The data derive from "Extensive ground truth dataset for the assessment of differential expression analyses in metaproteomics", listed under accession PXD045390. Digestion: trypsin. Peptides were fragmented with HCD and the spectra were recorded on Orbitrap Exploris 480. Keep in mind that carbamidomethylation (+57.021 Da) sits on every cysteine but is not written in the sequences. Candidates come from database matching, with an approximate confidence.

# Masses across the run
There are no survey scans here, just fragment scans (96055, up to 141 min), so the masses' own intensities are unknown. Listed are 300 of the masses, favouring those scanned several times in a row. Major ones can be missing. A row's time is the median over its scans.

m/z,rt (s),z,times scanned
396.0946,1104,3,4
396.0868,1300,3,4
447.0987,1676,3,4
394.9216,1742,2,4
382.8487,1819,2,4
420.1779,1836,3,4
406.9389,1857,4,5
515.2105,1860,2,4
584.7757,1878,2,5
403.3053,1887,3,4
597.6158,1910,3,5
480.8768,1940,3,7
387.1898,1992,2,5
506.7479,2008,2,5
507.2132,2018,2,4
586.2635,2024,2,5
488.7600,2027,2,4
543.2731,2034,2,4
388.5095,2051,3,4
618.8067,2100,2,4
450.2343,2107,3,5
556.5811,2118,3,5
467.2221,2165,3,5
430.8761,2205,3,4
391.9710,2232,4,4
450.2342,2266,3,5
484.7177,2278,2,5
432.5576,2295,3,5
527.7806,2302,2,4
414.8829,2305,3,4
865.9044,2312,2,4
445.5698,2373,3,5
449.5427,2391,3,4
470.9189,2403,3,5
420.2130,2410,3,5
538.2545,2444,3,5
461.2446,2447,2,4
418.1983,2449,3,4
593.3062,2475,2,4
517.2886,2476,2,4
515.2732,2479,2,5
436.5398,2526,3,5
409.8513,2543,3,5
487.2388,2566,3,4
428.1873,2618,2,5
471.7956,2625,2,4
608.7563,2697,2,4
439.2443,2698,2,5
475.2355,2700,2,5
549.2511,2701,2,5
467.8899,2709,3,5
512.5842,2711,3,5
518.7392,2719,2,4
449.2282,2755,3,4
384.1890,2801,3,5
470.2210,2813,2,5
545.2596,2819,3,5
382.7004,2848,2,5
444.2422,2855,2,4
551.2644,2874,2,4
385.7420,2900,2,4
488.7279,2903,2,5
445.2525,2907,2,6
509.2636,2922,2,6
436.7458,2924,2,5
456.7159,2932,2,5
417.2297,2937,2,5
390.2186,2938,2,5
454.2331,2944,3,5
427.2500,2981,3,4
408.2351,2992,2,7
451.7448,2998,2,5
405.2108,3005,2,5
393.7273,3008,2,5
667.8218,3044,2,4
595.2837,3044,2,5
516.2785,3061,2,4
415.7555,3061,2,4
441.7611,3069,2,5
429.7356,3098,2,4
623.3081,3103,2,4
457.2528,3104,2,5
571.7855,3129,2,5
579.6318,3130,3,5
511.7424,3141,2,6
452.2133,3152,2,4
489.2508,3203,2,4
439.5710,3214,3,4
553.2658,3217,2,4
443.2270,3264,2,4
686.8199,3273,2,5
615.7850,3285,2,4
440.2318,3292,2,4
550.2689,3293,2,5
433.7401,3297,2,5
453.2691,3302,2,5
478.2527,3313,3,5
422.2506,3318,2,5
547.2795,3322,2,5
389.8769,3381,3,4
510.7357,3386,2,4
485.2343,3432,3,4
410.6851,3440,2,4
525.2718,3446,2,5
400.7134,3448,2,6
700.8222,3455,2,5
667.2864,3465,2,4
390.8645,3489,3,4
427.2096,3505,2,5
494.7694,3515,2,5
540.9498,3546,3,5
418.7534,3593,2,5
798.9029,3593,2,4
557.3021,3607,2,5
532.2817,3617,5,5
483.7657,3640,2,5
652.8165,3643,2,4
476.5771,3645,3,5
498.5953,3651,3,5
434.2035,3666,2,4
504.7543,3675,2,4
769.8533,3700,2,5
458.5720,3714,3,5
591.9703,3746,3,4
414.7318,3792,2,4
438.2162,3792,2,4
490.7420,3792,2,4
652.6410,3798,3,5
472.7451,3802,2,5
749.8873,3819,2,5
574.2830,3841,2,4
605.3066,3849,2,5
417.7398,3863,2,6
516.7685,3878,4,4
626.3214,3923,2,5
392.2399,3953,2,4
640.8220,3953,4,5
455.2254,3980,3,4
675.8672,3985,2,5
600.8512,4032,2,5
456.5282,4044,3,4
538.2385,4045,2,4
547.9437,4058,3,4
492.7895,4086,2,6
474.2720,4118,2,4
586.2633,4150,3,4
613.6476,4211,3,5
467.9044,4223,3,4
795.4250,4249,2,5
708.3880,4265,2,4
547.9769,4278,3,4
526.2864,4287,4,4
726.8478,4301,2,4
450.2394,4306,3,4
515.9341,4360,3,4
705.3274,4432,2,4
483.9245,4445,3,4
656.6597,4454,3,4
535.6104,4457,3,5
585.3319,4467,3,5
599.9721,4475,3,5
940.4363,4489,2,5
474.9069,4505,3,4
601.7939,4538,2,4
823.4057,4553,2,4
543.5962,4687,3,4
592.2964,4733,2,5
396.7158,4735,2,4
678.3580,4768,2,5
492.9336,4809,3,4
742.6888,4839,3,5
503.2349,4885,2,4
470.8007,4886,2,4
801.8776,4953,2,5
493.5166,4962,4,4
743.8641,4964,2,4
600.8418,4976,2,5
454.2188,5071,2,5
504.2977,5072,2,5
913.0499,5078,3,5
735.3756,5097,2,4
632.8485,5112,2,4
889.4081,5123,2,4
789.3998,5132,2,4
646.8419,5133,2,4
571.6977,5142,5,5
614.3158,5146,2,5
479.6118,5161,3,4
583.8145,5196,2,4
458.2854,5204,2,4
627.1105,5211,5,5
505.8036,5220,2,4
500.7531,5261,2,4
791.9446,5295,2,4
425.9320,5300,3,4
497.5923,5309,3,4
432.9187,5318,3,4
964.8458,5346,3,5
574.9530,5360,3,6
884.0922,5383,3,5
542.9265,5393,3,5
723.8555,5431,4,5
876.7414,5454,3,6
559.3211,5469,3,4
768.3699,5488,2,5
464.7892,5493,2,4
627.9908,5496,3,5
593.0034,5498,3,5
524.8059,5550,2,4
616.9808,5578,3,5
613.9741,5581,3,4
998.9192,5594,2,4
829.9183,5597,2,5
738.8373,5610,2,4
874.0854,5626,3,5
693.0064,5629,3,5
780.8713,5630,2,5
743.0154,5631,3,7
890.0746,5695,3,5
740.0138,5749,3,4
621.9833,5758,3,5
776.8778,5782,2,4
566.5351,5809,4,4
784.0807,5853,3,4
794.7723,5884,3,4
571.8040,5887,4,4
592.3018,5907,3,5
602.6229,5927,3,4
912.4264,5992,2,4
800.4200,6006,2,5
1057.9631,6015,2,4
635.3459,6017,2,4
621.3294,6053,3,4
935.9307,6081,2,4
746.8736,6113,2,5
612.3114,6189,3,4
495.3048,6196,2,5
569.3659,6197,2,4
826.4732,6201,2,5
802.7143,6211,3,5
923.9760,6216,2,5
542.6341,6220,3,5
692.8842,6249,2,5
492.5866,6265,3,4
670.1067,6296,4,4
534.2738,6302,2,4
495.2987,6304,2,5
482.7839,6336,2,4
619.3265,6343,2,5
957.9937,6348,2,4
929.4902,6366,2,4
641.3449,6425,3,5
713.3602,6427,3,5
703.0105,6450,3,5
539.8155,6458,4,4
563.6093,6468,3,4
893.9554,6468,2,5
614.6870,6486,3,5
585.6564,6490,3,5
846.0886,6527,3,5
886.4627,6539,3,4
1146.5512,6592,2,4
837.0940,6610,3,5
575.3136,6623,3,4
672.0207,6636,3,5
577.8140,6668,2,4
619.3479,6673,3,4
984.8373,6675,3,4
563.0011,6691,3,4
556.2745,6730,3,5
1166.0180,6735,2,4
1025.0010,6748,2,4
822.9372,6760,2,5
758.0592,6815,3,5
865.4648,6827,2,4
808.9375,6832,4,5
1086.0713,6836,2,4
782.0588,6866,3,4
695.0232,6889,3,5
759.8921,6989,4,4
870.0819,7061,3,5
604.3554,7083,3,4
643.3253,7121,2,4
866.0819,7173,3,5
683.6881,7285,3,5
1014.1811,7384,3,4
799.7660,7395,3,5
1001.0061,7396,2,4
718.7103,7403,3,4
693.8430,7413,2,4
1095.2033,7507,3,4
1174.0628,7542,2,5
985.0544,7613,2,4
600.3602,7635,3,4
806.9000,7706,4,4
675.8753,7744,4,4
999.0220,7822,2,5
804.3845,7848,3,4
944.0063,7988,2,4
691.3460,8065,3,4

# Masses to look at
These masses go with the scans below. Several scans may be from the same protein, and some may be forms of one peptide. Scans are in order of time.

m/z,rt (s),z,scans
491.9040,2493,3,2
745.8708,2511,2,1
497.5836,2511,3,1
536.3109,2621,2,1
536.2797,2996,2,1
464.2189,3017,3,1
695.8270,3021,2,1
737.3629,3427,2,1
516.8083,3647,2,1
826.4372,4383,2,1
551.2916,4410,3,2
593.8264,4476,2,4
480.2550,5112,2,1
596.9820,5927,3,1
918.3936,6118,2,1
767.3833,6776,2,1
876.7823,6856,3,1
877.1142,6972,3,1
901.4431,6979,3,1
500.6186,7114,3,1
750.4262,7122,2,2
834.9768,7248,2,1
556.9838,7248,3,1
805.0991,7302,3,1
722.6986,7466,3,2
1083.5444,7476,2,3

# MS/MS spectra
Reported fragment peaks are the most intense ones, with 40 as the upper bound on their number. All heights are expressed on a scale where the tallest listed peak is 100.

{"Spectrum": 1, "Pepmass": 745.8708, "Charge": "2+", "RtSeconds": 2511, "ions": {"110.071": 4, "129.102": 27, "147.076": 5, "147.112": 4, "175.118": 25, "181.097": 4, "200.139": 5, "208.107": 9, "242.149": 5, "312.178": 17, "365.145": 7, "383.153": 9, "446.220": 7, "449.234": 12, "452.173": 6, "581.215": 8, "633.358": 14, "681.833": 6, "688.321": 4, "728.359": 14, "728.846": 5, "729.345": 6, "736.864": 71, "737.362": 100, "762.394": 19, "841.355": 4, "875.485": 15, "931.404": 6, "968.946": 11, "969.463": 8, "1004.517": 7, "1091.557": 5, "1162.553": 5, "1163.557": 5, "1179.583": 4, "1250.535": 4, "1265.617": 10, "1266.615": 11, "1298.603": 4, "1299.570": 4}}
Fragment assignments:
110.07: immonium H
175.12: y1
208.11: b2-H2O
312.18: y2
383.15: b4-NH3
449.23: y3
633.36: y5
681.83: y12^2
729.35: b7
736.86: p-H2O^2
737.36: p-NH3^2
762.39: y6
841.36: b8-NH3
875.49: y7
1004.52: y8
1091.56: y9
1162.55: b11-NH3
1163.56: b11-NH3 13C
1179.58: b11
1265.62: y11
1266.62: y11 13C
1298.60: b12-H2O
Best candidate: QPSSSELEALHHR
Est. probability: 0.99

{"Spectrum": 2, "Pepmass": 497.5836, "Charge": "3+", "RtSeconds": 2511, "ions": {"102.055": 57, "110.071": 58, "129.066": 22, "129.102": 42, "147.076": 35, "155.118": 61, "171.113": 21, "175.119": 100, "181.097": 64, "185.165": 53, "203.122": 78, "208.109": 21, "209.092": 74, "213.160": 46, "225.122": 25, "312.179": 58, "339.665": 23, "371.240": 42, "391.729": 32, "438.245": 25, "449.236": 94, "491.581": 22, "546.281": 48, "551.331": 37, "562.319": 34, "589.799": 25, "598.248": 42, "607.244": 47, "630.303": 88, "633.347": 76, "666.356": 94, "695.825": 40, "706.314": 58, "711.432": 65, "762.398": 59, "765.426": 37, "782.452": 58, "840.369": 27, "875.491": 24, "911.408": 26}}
Same neutral mass as scan 1, in a different charge state and at about the same time. The peaks in common include that scan's y1, y2, y3, y6 and y7.
Fragment assignments:
102.06: immonium E
110.07: immonium H
175.12: y1
208.11: b2-H2O
209.09: b2-NH3
225.12: y3^2
312.18: y2
438.25: y7^2
449.24: y3
491.58: p-H2O^3
546.28: y9^2
562.32: y4
589.80: y10^2
598.25: b6-H2O
762.40: y6
840.37: b8-H2O
875.49: y7
911.41: b9-H2O
Best candidate: QPSSSELEALHHR
Est. probability: 0.99

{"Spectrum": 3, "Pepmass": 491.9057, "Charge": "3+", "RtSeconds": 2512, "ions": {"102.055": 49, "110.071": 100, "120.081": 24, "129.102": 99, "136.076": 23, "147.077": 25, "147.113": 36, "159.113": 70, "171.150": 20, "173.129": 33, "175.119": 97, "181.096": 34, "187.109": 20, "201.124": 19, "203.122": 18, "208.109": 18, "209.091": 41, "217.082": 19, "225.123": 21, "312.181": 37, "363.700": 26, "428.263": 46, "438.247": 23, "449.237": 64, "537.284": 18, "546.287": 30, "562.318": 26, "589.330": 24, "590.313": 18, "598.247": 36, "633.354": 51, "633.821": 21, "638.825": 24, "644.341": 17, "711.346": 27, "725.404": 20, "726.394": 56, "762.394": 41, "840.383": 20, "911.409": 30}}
Compared with scan 1, the neutral mass is about 17.03 Da lighter. Shared peaks include that scan's y1, y2, y3, y5 and y6.
Fragment assignments:
102.06: immonium E
110.07: immonium H
175.12: y1
181.10: a2
209.09: b2
217.08: int(SE)
225.12: y3^2
312.18: y2
438.25: y7^2
449.24: y3
537.28: y9-H2O^2
546.29: y9^2
562.32: y4
633.35: y5
762.39: y6
Best candidate: (pyro)-QPSSSELEALHHR
Est. probability: 0.99

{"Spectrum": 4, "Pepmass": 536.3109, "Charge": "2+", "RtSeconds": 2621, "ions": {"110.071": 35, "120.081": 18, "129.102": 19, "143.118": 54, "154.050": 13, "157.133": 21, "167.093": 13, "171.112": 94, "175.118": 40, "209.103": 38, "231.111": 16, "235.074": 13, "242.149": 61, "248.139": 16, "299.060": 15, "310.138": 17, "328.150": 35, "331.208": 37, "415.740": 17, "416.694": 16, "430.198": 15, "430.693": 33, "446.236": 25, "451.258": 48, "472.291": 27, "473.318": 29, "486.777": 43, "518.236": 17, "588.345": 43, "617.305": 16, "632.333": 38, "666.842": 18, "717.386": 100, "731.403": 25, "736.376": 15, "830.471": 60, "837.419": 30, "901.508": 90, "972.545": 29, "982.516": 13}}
Fragment assignments:
143.12: a2
171.11: b2
175.12: y1
242.15: b3
415.74: y7^2
451.26: y8^2
473.32: y4
486.78: y9^2
588.35: y5
717.39: y6
830.47: y7
901.51: y8
972.55: y9
Best candidate: VAALEDGKIR
Est. probability: 0.99

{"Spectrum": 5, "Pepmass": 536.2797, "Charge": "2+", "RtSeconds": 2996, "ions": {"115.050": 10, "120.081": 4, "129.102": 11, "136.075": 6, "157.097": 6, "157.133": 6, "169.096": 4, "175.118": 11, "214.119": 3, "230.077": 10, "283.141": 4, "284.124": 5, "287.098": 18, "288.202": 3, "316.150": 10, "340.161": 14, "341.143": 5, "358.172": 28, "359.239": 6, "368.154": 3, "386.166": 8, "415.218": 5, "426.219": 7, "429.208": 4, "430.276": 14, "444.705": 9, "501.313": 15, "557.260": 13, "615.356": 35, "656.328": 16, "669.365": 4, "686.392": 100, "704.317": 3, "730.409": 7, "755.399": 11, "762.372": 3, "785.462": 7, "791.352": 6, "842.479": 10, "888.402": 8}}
Fragment assignments:
115.05: b2
129.10: int(GV-CO)
157.10: int(GV)
175.12: y1
214.12: int(AAA)
230.08: b3
287.10: b4
288.20: y2
358.17: a5
359.24: y3
368.15: b5-H2O
386.17: b5
430.28: y4
501.31: y5
615.36: y6
669.37: y7-NH3
686.39: y7
785.46: y8
842.48: y9
Best candidate: GGDGVANAAALR
Est. probability: 0.99

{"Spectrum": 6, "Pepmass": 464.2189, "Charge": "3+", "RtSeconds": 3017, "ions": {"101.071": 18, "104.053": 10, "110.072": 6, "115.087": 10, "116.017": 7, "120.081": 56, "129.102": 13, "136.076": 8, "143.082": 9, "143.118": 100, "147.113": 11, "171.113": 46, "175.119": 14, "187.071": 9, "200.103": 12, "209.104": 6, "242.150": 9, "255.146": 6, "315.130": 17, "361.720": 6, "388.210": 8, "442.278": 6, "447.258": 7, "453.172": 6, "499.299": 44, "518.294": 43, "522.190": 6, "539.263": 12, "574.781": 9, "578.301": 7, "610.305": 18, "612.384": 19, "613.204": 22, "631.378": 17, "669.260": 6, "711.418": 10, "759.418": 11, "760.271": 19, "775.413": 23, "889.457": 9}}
Fragment assignments:
110.07: immonium H
120.08: immonium F
129.10: y1-H2O
147.11: y1
209.10: b2
447.26: y4
453.17: b4
518.29: y5
613.20: b5
631.38: y6
760.27: b6
Best candidate: AHDECFIANSVK
Est. probability: 0.99
Further peaks fit a co-eluting peptide: ADQLGGPIR [z=2] - y1 175.12, b2 187.07, b3 315.13, y4 442.28, y5 499.30, y6 612.38

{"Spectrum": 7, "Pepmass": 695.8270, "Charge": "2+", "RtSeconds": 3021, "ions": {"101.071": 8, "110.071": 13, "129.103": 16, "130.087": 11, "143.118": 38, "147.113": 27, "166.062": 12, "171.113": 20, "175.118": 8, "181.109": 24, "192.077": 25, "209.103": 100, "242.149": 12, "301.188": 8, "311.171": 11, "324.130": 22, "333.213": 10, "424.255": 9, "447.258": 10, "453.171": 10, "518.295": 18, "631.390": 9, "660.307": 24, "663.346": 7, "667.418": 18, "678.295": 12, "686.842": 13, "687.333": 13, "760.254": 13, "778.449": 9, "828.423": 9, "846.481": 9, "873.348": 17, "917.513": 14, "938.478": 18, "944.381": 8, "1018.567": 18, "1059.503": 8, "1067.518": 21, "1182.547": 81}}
The same neutral mass as scan 6, at another charge and at about the same time. Shared peaks include scan 6's b2, b4, y1, y4 and y5.
Fragment assignments:
110.07: immonium H
129.10: y1-H2O
130.09: y1-NH3
147.11: y1
181.11: a2
209.10: b2
324.13: b3
333.21: y3
447.26: y4
453.17: b4
518.30: y5
660.31: y11^2
778.45: y7
873.35: b7
938.48: y8
944.38: b8
1067.52: y9
1182.55: y10
Best candidate: AHDECFIANSVK
Est. probability: 0.99

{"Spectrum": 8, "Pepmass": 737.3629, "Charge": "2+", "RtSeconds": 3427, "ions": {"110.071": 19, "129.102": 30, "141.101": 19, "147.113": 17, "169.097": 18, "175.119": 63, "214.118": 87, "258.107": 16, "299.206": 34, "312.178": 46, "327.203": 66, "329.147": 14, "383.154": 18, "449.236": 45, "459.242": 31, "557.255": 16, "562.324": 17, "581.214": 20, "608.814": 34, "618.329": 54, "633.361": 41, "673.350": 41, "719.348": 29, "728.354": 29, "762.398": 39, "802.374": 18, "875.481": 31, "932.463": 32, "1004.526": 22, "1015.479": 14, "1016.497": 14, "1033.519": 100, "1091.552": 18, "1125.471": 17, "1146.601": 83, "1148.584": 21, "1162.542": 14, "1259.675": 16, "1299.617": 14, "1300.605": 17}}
Same neutral mass as scan 3, at another charge, but 15 min later. Shared peaks include that scan's y1, y2, y3, y4, y5 and y6.
Fragment assignments:
110.07: immonium H
175.12: y1
312.18: y2
383.15: b4
449.24: y3
459.24: int(ALHH)
562.32: y4
581.21: b6-H2O
633.36: y5
728.35: p-H2O^2
762.40: y6
875.48: y7
1004.53: y8
1091.55: y9
1162.54: b11
1299.62: b12
Best candidate: (pyro)-QPSSSELEALHHR
Est. probability: 0.90
Further peaks fit a co-eluting peptide: GGVILTNDEDLAKK [z=2] - y1 147.11, b3 214.12, b4 327.20, y8 932.46, y9 1033.52, y10 1146.60, y11 1259.68

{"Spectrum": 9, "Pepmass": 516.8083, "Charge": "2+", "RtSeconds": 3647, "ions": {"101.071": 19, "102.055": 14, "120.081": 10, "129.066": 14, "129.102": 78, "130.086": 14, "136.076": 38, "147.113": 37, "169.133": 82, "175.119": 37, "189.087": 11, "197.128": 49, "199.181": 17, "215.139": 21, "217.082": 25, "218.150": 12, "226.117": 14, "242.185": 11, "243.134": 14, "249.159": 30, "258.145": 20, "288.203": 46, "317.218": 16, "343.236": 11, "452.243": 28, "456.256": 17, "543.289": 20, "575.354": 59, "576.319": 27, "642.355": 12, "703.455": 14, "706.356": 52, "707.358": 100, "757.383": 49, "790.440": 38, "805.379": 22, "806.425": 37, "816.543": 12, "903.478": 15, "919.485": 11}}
Fragment assignments:
120.08: immonium F
129.10: y1-H2O
130.09: y1-NH3
147.11: y1
189.09: a2
217.08: b2
218.15: y2
575.35: y5
703.46: y6
Best candidate: TDLKPFLAK
Est. probability: 0.99

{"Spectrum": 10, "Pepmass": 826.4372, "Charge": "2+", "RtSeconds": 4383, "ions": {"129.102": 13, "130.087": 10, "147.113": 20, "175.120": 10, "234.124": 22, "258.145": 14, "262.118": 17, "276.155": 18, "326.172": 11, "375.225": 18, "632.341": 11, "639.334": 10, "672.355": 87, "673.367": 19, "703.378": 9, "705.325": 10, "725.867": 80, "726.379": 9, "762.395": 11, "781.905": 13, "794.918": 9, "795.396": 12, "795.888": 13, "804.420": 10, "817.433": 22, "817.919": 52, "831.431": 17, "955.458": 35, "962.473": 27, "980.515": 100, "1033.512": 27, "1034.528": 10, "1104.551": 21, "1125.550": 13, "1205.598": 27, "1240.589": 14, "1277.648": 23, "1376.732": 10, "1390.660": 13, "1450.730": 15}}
Fragment assignments:
129.10: y1-H2O
130.09: y1-NH3
147.11: y1
258.15: y2-H2O
276.16: y2
326.17: int(LDP)
375.23: y3
639.33: b12^2
672.36: y6
762.40: y14^2
817.43: p-H2O^2
817.92: p-NH3^2
980.52: b9
1277.65: b12
1376.73: b13
Best candidate: QRGPLAELDPAEVEK
Est. probability: 0.90

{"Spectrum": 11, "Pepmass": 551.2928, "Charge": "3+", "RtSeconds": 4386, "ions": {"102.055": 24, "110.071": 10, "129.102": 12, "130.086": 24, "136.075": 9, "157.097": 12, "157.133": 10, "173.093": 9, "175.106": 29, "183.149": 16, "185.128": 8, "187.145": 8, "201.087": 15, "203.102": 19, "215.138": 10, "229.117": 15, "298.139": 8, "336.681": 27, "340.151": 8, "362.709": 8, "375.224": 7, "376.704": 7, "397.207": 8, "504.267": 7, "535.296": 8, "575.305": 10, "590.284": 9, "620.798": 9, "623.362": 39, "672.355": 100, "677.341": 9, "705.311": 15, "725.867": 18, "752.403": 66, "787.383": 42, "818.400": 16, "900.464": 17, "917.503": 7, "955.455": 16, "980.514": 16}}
The same neutral mass as scan 10, in a different charge state and at about the same time. Shared peaks include that scan's b9, y3 and y6.
Fragment assignments:
102.06: immonium E
129.10: y1-H2O
130.09: y1-NH3
157.13: int(LA-CO)
173.09: int(AE-CO)
185.13: int(LA)
201.09: int(AE)
229.12: int(LD)
298.14: int(PAE)
336.68: y6^2
375.22: y3
376.70: b7^2
397.21: int(LDPA)
504.27: y4
535.30: b5-NH3
575.31: y5
623.36: b6
672.36: y6
752.40: b7
787.38: y7
900.46: y8
980.51: b9
Best candidate: QRGPLAELDPAEVEK
Est. probability: 0.99

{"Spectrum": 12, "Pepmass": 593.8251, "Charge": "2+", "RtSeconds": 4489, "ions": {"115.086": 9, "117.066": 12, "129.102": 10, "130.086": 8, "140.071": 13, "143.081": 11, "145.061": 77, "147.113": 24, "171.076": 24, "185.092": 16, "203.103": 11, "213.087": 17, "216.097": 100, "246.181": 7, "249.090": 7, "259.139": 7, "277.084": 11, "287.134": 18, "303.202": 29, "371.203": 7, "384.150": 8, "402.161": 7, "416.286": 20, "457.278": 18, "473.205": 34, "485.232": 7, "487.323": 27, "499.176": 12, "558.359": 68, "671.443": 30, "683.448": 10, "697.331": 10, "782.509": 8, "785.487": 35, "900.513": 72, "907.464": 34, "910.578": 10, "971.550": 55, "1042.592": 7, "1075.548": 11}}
Fragment assignments:
115.09: int(AA-CO)
117.07: a2
129.10: y1-H2O
130.09: y1-NH3
143.08: int(AA)
145.06: b2
147.11: y1
216.10: b3
246.18: y2
259.14: a4
287.13: b4
303.20: y3
384.15: b5-H2O
402.16: b5
416.29: y4
487.32: y5
499.18: b6-NH3
558.36: y6
671.44: y7
785.49: y8
900.51: y9
971.55: y10
1042.59: y11
Best candidate: SGAADNLAALGVK
Est. probability: 0.99
Further peaks fit a co-eluting peptide: ETPDLM(ox)PAPIYYSHK [z=3] - y3 371.20, y5 697.33, y7 907.46, y9 1075.55

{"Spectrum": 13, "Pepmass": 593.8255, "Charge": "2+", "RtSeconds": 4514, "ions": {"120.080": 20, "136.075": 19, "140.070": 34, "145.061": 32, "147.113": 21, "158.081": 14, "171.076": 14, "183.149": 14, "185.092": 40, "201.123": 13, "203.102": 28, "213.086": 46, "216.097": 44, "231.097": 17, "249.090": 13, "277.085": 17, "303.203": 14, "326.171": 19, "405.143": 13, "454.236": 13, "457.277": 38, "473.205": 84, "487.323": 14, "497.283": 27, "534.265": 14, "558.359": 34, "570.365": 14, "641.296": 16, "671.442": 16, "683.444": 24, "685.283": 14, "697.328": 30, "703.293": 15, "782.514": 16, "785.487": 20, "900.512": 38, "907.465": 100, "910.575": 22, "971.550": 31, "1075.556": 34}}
Same precursor as scan 12 and at about the same time. Shared peaks include that scan's y1, y3, y5, y6, y7, y8, y9 and y10.
Fragment assignments:
145.06: b2
147.11: y1
216.10: b3
303.20: y3
487.32: y5
558.36: y6
671.44: y7
785.49: y8
900.51: y9
971.55: y10
Best candidate: SGAADNLAALGVK
Est. probability: 0.99
Further peaks fit a co-eluting peptide: ETPDLM(ox)PAPIYYSHK [z=3] - b2 231.10, y4 534.27, y5 697.33, b6 703.29, y7 907.47, y9 1075.56

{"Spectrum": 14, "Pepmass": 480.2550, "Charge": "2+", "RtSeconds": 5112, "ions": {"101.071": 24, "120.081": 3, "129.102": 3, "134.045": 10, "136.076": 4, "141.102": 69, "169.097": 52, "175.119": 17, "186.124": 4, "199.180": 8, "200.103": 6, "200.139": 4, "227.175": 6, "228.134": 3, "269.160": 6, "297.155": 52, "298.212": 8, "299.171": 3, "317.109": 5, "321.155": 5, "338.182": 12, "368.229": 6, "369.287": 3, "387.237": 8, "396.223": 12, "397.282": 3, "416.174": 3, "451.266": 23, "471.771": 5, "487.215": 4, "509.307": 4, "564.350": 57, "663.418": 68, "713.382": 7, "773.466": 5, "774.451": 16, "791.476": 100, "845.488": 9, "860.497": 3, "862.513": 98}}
Fragment assignments:
134.05: y1
199.18: a2
227.18: b2
298.21: b3
369.29: a4
397.28: b4
713.38: b7
Best candidate: LIAVSNDID
Est. probability: 0.90

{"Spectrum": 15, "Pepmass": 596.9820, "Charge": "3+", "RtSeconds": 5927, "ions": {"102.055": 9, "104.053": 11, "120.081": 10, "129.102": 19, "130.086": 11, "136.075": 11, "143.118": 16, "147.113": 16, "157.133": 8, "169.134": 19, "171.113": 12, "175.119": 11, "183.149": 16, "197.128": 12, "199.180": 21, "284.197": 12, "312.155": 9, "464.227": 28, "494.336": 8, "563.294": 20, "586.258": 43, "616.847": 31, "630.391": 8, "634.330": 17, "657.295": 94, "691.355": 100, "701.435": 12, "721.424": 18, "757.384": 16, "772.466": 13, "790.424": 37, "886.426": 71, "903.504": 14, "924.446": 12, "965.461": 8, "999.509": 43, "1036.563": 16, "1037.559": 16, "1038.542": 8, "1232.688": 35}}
Fragment assignments:
102.06: immonium E
104.05: immonium M
120.08: b2-NH3^2
143.12: int(AV-CO)
171.11: int(AV)
175.12: y1
464.23: y4
563.29: y5
634.33: y6
691.36: y7
757.38: b7
790.42: y8
886.43: b8
903.50: y9
999.51: b9
Best candidate: VRGETVDEIVGAVASMR
Est. probability: 0.99
Further peaks fit a co-eluting peptide: NRAEDAPIGLIPVDSLYSPVKK [z=4] - y1 147.11, b5 586.26, b6 657.30, y6 721.42, b9 924.45, y9 1036.56, y11 1232.69

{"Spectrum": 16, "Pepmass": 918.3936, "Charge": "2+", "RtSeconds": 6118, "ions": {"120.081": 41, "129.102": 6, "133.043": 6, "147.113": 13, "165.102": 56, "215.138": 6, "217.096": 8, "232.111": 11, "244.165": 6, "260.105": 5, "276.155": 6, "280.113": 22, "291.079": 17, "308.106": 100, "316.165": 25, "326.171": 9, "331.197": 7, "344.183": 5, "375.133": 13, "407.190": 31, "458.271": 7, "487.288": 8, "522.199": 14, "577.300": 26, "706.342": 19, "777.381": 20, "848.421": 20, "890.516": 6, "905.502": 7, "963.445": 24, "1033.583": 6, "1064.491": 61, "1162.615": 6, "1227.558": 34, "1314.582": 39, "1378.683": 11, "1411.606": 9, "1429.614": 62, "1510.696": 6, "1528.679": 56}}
Fragment assignments:
120.08: immonium F
129.10: y1-H2O
133.04: immonium C(cam)
147.11: y1
232.11: int(CV-CO)
260.11: int(CV)
276.16: y2
280.11: a2
308.11: b2
375.13: int(CVD)
407.19: y3
522.20: b4
577.30: y5
706.34: y6
777.38: y7
848.42: y8
963.45: y9
1064.49: y10
1227.56: y11
1314.58: y12
1528.68: y14
Best candidate: FCVDSYTDAAEGIMEK
Est. probability: 0.70
Other candidates: FCVDSYTDAAEGLMEK (0.25)
The I/L forms fit the peaks equally well.

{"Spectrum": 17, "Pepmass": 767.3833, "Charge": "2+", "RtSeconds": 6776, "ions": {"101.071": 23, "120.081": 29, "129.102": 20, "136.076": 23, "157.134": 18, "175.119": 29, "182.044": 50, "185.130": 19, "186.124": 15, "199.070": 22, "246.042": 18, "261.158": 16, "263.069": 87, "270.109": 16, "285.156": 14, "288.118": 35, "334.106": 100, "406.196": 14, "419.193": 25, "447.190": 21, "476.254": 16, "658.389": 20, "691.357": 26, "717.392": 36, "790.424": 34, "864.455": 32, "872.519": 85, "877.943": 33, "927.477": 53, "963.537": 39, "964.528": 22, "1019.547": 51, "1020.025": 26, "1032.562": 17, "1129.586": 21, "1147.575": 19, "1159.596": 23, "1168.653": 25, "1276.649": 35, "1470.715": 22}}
Against scan 15, this peptide measures about 255.17 Da lighter. The peaks in common include that scan's y1, y7 and y8.
Fragment assignments:
175.12: y1
270.11: b3-H2O
288.12: b3
691.36: y7
790.42: y8
1032.56: y10
1147.58: y11
Best candidate: GETVDEIVGAVASMR
Est. probability: 0.90

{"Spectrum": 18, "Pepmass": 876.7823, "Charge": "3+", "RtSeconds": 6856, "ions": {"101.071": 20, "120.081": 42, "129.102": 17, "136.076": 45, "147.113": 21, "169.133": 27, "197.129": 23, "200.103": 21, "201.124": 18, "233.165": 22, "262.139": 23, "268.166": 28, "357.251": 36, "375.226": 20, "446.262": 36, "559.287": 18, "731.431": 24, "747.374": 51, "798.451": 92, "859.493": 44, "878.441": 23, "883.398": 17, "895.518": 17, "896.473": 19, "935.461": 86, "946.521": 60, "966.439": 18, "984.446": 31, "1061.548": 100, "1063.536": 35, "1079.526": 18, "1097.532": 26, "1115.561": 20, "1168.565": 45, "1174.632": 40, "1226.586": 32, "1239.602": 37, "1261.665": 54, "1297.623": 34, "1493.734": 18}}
Fragment assignments:
101.07: immonium Q
129.10: y1-H2O
147.11: y1
200.10: int(AQ)
201.12: a2
262.14: y2
375.23: y3
446.26: y4
731.43: y7
859.49: y9
883.40: b8
946.52: y10
966.44: b9-H2O
984.45: b9
1061.55: y11
1079.53: b10-H2O
1097.53: b10
1168.57: b11
1174.63: y12
1239.60: b12
1261.67: y13
Best candidate: VETIHDGMTLAAQSLDSGATALALDK
Est. probability: 0.99

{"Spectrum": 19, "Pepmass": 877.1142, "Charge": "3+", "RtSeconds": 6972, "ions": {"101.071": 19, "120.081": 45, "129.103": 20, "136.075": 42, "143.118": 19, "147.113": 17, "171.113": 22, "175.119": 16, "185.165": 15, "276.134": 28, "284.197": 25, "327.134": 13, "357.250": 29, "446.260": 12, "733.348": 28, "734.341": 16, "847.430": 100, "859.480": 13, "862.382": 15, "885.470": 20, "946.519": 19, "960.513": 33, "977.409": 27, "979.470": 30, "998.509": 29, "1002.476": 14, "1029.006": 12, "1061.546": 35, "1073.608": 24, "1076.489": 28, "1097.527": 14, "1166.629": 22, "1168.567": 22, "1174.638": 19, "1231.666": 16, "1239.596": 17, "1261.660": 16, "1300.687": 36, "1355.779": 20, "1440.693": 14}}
Fragment assignments:
101.07: immonium Q
129.10: y1-H2O
147.11: y1
446.26: y4
734.34: b7-H2O
859.48: y9
946.52: y10
1061.55: y11
1097.53: b10
1168.57: b11
1174.64: y12
1239.60: b12
1261.66: y13
Best candidate: VETIHDGMTLAAQSLDSGATALALDK at M+1
Est. probability: 0.90

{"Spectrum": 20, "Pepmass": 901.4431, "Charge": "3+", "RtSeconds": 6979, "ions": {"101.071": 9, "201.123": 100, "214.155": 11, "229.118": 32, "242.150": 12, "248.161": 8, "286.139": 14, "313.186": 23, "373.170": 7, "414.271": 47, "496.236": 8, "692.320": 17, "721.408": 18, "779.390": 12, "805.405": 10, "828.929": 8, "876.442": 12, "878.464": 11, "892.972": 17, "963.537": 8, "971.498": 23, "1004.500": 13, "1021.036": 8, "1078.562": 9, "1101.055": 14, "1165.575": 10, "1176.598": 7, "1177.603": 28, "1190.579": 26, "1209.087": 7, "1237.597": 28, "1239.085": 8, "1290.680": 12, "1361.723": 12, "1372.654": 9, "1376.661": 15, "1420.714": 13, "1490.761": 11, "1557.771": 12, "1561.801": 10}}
Fragment assignments:
201.12: a2
229.12: b2
248.16: y2
286.14: b3
373.17: b4
721.41: y7
779.39: y15^2
828.93: y16^2
878.46: y17^2
963.54: y9
971.50: y18^2
1021.04: y19^2
1078.56: y10
1101.06: y20^2
1165.58: y21^2
1209.09: y22^2
1237.60: y23^2
1420.71: y14
1557.77: y15
Best candidate: DLGSECVWVVHGDGLDEITTTGITK
Est. probability: 0.90
Further peaks fit a co-eluting peptide: QLAEAICNYLNVPLGK [z=2] - b2 242.15, b3 313.19, y4 414.27, y10 1177.60, y11 1290.68, y12 1361.72, y13 1490.76, y14 1561.80

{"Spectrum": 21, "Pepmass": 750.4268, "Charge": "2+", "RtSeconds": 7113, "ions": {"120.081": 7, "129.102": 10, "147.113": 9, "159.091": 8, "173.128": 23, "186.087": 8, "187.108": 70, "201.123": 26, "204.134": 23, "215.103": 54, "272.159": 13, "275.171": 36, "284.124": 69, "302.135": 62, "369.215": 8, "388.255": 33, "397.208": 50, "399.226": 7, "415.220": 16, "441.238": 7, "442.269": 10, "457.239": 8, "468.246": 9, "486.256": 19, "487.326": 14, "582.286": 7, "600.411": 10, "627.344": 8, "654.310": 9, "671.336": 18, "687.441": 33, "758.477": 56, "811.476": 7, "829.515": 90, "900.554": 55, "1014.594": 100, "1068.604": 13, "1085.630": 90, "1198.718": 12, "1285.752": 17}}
Fragment assignments:
129.10: y1-H2O
147.11: y1
173.13: int(SL-CO)
186.09: int(AN)
187.11: a2
201.12: int(SL)
204.13: y2
215.10: b2
272.16: int(SLA)
275.17: y3
284.12: b3-H2O
302.14: b3
388.26: y4
397.21: b4-H2O
415.22: b4
442.27: y10-NH3^2
468.25: b5-H2O
486.26: b5
487.33: y5
582.29: b6-H2O
600.41: y6
654.31: b7-NH3
671.34: b7
687.44: y7
758.48: y8
829.52: y9
900.55: y10
1014.59: y11
1068.60: y12-NH3
1085.63: y12
1198.72: y13
1285.75: y14
Best candidate: DVSLANAAASLVIAGK
Est. probability: 0.99

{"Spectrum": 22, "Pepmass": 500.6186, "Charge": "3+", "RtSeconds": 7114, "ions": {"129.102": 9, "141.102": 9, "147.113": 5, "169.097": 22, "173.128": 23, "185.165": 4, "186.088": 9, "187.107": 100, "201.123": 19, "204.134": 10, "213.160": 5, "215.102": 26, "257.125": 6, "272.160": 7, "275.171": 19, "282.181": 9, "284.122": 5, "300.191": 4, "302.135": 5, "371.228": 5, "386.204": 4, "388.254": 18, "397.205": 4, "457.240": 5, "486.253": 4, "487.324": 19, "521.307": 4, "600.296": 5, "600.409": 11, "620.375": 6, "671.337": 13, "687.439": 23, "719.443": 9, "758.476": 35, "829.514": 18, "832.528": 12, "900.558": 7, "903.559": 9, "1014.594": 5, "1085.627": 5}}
Same neutral mass as scan 21, in a different charge state and at about the same time. Recurring here: scan 21's y5, y6, y7, y8, y9, y10, y11 and y12.
Fragment assignments:
129.10: y1-H2O
147.11: y1
173.13: int(SL-CO)
185.17: int(LV-CO)
186.09: int(AN)
187.11: a2
201.12: int(SL)
204.13: y2
213.16: int(LV)
215.10: b2
257.13: int(ANA)
272.16: int(SLA)
275.17: y3
282.18: int(VSL-H2O)
284.12: b3-H2O
300.19: int(VSL)
302.14: b3
371.23: y4-NH3
386.20: int(SLAN)
388.25: y4
397.21: b4-H2O
486.25: b5
487.32: y5
600.30: b6
600.41: y6
671.34: b7
687.44: y7
758.48: y8
829.51: y9
900.56: y10
1014.59: y11
1085.63: y12
Best candidate: DVSLANAAASLVIAGK
Est. probability: 0.99

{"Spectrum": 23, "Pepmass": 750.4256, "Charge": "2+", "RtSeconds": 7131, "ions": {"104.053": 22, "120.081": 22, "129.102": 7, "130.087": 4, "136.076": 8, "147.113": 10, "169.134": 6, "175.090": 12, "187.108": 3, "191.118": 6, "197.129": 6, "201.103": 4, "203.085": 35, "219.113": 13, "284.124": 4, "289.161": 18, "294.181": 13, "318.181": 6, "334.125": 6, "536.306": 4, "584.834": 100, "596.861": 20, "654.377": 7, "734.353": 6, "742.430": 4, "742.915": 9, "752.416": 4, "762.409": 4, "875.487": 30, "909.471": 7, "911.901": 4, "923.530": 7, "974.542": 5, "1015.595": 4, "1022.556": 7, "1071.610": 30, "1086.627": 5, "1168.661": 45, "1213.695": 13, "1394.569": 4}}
Fragment assignments:
129.10: y1-H2O
130.09: y1-NH3
147.11: y1
187.11: a2
284.12: b3-H2O
Best candidate: DVSLANAAASLVIAGK
Est. probability: 0.60
Other candidates: EPELRHLFLAFK (0.20)
More than one sequence is compatible with the scan.
Further peaks fit a co-eluting peptide: MAMPPVPEELFLK [z=2] - b2 203.09, b3 334.13, y7 875.49, y9 1071.61, y10 1168.66

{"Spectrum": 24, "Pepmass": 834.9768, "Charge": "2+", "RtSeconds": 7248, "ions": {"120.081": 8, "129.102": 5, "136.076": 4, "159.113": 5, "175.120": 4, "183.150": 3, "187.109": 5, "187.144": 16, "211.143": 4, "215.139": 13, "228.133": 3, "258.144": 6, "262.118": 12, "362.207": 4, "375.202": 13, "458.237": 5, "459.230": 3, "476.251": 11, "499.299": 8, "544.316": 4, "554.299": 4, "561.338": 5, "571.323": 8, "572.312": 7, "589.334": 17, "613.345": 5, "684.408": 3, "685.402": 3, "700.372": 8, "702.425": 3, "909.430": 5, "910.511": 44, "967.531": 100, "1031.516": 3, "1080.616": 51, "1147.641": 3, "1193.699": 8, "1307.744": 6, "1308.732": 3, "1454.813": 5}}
Fragment assignments:
120.08: immonium F
175.12: y1
183.15: int(PL-CO)
187.14: a2
211.14: int(PL)
215.14: b2
228.13: int(NL)
262.12: int(FN)
362.21: b3
375.20: int(IFN)
458.24: b4-H2O
476.25: b4
499.30: y5
561.34: a5
571.32: b5-H2O
572.31: b5-NH3
589.33: b5
613.35: y6
684.41: b6-H2O
700.37: y7
702.43: b6
910.51: y9
967.53: y10
1080.62: y11
1193.70: y12
1307.74: y13
1454.81: y14
Best candidate: TIFNLLGPLSNPAGVR
Est. probability: 0.99

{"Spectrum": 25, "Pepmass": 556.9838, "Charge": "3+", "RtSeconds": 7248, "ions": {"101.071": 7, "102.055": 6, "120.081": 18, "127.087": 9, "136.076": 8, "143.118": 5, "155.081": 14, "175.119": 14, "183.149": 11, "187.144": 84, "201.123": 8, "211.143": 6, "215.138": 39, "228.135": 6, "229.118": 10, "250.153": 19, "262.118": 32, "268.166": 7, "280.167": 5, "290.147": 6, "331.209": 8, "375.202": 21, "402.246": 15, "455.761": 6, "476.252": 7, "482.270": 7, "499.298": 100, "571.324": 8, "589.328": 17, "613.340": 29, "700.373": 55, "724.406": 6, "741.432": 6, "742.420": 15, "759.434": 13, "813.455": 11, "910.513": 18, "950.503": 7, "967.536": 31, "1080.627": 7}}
Same neutral mass as scan 24, at another charge and at about the same time. The peaks in common include scan 24's b5, y1, y5, y6, y7, y9, y10 and y11.
Fragment assignments:
120.08: immonium F
127.09: int(GP-CO)
155.08: int(GP)
175.12: y1
183.15: int(PL-CO)
187.14: a2
201.12: int(LS)
211.14: int(PL)
215.14: b2
228.14: int(NL)
250.15: y5^2
262.12: int(FN)
268.17: int(LGP)
331.21: y3
375.20: int(IFN)
402.25: y4
455.76: y9^2
476.25: b4
482.27: y5-NH3
499.30: y5
571.32: b5-H2O
589.33: b5
613.34: y6
700.37: y7
741.43: b7-H2O
742.42: b7-NH3
759.43: b7
813.46: y8
910.51: y9
950.50: y10-NH3
967.54: y10
1080.63: y11
Best candidate: TIFNLLGPLSNPAGVR
Est. probability: 0.99

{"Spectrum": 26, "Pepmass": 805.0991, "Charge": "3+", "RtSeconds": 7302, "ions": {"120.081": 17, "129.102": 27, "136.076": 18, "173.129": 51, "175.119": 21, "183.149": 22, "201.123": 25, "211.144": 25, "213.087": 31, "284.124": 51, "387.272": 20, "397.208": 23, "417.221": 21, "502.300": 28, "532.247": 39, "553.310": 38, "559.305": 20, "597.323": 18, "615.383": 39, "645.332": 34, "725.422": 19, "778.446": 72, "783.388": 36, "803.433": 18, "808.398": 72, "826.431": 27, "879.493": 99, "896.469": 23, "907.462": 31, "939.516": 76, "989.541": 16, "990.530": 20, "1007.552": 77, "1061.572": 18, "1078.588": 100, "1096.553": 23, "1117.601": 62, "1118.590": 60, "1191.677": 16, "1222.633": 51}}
Fragment assignments:
136.08: immonium Y
175.12: y1
183.15: int(LP-CO)
211.14: int(LP)
213.09: int(PD)
284.12: int(PDA)
387.27: y3
397.21: int(LPDA)
502.30: y4
597.32: int(PDGTLL)
615.38: y5
778.45: y6
826.43: b8
879.49: y7
939.52: b9
989.54: y8-H2O
990.53: y8-NH3
1007.55: y8
1061.57: y9-NH3
1078.59: y9
1191.68: y10
1222.63: b12
Best candidate: VDKPDGTLLPDAIAQTYIDVLR
Est. probability: 0.90

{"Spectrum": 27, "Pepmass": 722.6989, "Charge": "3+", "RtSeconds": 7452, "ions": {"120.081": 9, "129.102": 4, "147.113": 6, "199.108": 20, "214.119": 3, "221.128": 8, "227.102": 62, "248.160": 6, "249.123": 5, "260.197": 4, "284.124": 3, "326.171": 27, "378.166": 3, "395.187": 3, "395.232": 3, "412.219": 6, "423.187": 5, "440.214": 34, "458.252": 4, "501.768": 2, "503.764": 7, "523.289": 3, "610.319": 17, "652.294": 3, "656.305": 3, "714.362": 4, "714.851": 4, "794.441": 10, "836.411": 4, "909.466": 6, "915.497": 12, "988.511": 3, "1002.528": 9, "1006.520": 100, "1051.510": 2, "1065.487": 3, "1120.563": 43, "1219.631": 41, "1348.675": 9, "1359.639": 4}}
Fragment assignments:
120.08: immonium F
129.10: y1-H2O
147.11: y1
221.13: a2
249.12: b2
260.20: y2
378.17: b3
458.25: y8^2
501.77: y9^2
915.50: y8
1002.53: y9
1065.49: b10
Best candidate: TFELSPADFGVSPCVLADIK
Est. probability: 0.90

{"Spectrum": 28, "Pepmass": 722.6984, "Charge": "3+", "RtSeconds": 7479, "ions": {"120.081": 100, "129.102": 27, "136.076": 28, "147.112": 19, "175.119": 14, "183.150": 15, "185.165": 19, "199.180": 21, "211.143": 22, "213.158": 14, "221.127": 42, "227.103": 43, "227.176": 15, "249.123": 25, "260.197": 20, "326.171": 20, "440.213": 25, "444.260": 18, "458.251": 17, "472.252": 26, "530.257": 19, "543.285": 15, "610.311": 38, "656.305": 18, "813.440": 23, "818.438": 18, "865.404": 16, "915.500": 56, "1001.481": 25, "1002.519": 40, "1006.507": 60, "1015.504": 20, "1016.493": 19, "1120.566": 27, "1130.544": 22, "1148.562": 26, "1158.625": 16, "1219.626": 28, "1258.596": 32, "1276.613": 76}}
Same precursor as scan 27 and at about the same time. Shared peaks include scan 27's b2, y1, y2, y8, y8^2 and y9.
Fragment assignments:
120.08: immonium F
129.10: y1-H2O
147.11: y1
221.13: a2
249.12: b2
260.20: y2
458.25: y8^2
656.31: int(PCVLAD)
818.44: y7
915.50: y8
1002.52: y9
1158.63: y11
Best candidate: TFELSPADFGVSPCVLADIK
Est. probability: 0.90

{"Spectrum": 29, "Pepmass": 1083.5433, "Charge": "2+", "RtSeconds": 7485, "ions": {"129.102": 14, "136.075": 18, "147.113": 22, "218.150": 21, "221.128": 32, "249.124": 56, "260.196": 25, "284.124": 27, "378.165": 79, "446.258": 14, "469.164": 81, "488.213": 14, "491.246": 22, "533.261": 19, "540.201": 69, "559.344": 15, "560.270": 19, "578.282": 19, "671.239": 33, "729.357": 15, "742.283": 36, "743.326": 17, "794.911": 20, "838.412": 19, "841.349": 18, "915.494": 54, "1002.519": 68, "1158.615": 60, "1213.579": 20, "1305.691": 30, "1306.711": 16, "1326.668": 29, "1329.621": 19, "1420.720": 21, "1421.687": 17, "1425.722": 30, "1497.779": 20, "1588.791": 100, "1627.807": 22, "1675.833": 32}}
The same neutral mass as scan 28, at another charge and at about the same time. The peaks in common include scan 28's b2, y1, y2, y8, y9 and y11.
Fragment assignments:
129.10: y1-H2O
147.11: y1
221.13: a2
249.12: b2
260.20: y2
284.12: int(PAD)
378.17: b3
446.26: y4
488.21: int(PADFG)
491.25: b4
559.34: y5
560.27: b5-H2O
578.28: b5
794.91: y15^2
838.41: y16^2
915.49: y8
1002.52: y9
1158.62: y11
1305.69: y12
1420.72: y13
1588.79: y15
1675.83: y16
Best candidate: TFELSPADFGVSPCVLADIK
Est. probability: 0.99

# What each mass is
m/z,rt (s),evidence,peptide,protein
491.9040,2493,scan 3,(pyro)-QPSSSELEALHHR,Peroxiredoxin (Q1MGP2)
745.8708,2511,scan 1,QPSSSELEALHHR,Peroxiredoxin (Q1MGP2)
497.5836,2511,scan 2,QPSSSELEALHHR,Peroxiredoxin (Q1MGP2)
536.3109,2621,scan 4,VAALEDGKIR,trpD
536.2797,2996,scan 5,GGDGVANAAALR,trpD
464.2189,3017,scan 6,AHDECFIANSVK,Peroxiredoxin (Q1MGP2)
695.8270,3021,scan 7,AHDECFIANSVK,Peroxiredoxin (Q1MGP2)
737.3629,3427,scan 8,(pyro)-QPSSSELEALHHR,Peroxiredoxin (Q1MGP2)
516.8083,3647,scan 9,TDLKPFLAK,trpD
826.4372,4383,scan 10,QRGPLAELDPAEVEK,Short-chain dehydrogenase/reductase (Q1MLS0)
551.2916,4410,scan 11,QRGPLAELDPAEVEK,Short-chain dehydrogenase/reductase (Q1MLS0)
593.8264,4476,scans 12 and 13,SGAADNLAALGVK,trpD
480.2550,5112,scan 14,LIAVSNDID,trpD
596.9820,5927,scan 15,VRGETVDEIVGAVASMR,trpD
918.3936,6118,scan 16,FCVDSYTDAAEGIMEK (I or L uncertain),Peroxiredoxin (Q1MGP2)
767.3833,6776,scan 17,GETVDEIVGAVASMR,trpD
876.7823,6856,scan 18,VETIHDGMTLAAQSLDSGATALALDK,trpD
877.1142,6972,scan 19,VETIHDGMTLAAQSLDSGATALALDK at M+1,trpD
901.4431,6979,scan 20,DLGSECVWVVHGDGLDEITTTGITK,trpD
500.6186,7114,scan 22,DVSLANAAASLVIAGK,trpD
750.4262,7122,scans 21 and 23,DVSLANAAASLVIAGK,trpD
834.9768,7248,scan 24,TIFNLLGPLSNPAGVR,trpD
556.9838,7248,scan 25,TIFNLLGPLSNPAGVR,trpD
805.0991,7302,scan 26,VDKPDGTLLPDAIAQTYIDVLR,Short-chain dehydrogenase/reductase (Q1MLS0)
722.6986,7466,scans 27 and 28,TFELSPADFGVSPCVLADIK,trpD
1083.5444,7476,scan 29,TFELSPADFGVSPCVLADIK,trpD

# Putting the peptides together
- Scans 1, 2, 3, 6, 7, 8 and 16: 3 peptides of Peroxiredoxin (RL2387, Q1MGP2, Rhizobium johnstonii). These scans cover residues 82-97 and 121-145 of its 155 residues.
- Scans 4, 5, 9, 12, 13, 14, 15, 17, 18, 19, 20, 21, 22, 24, 25, 27, 28 and 29: 12 peptides of Anthranilate phosphoribosyltransferase (trpD, Q1MGE2, Rhizobium johnstonii). These scans cover residues 2-10, 48-64, 119-131, 174-189, 210-276 and 288-338 of its 338 residues. Scan 23 may belong here too.
- Scans 10, 11 and 26: 2 peptides of Short-chain dehydrogenase/reductase (RL0590, Q1MLS0, Rhizobium johnstonii). These scans cover residues 90-104 and 193-214 of its 233 residues.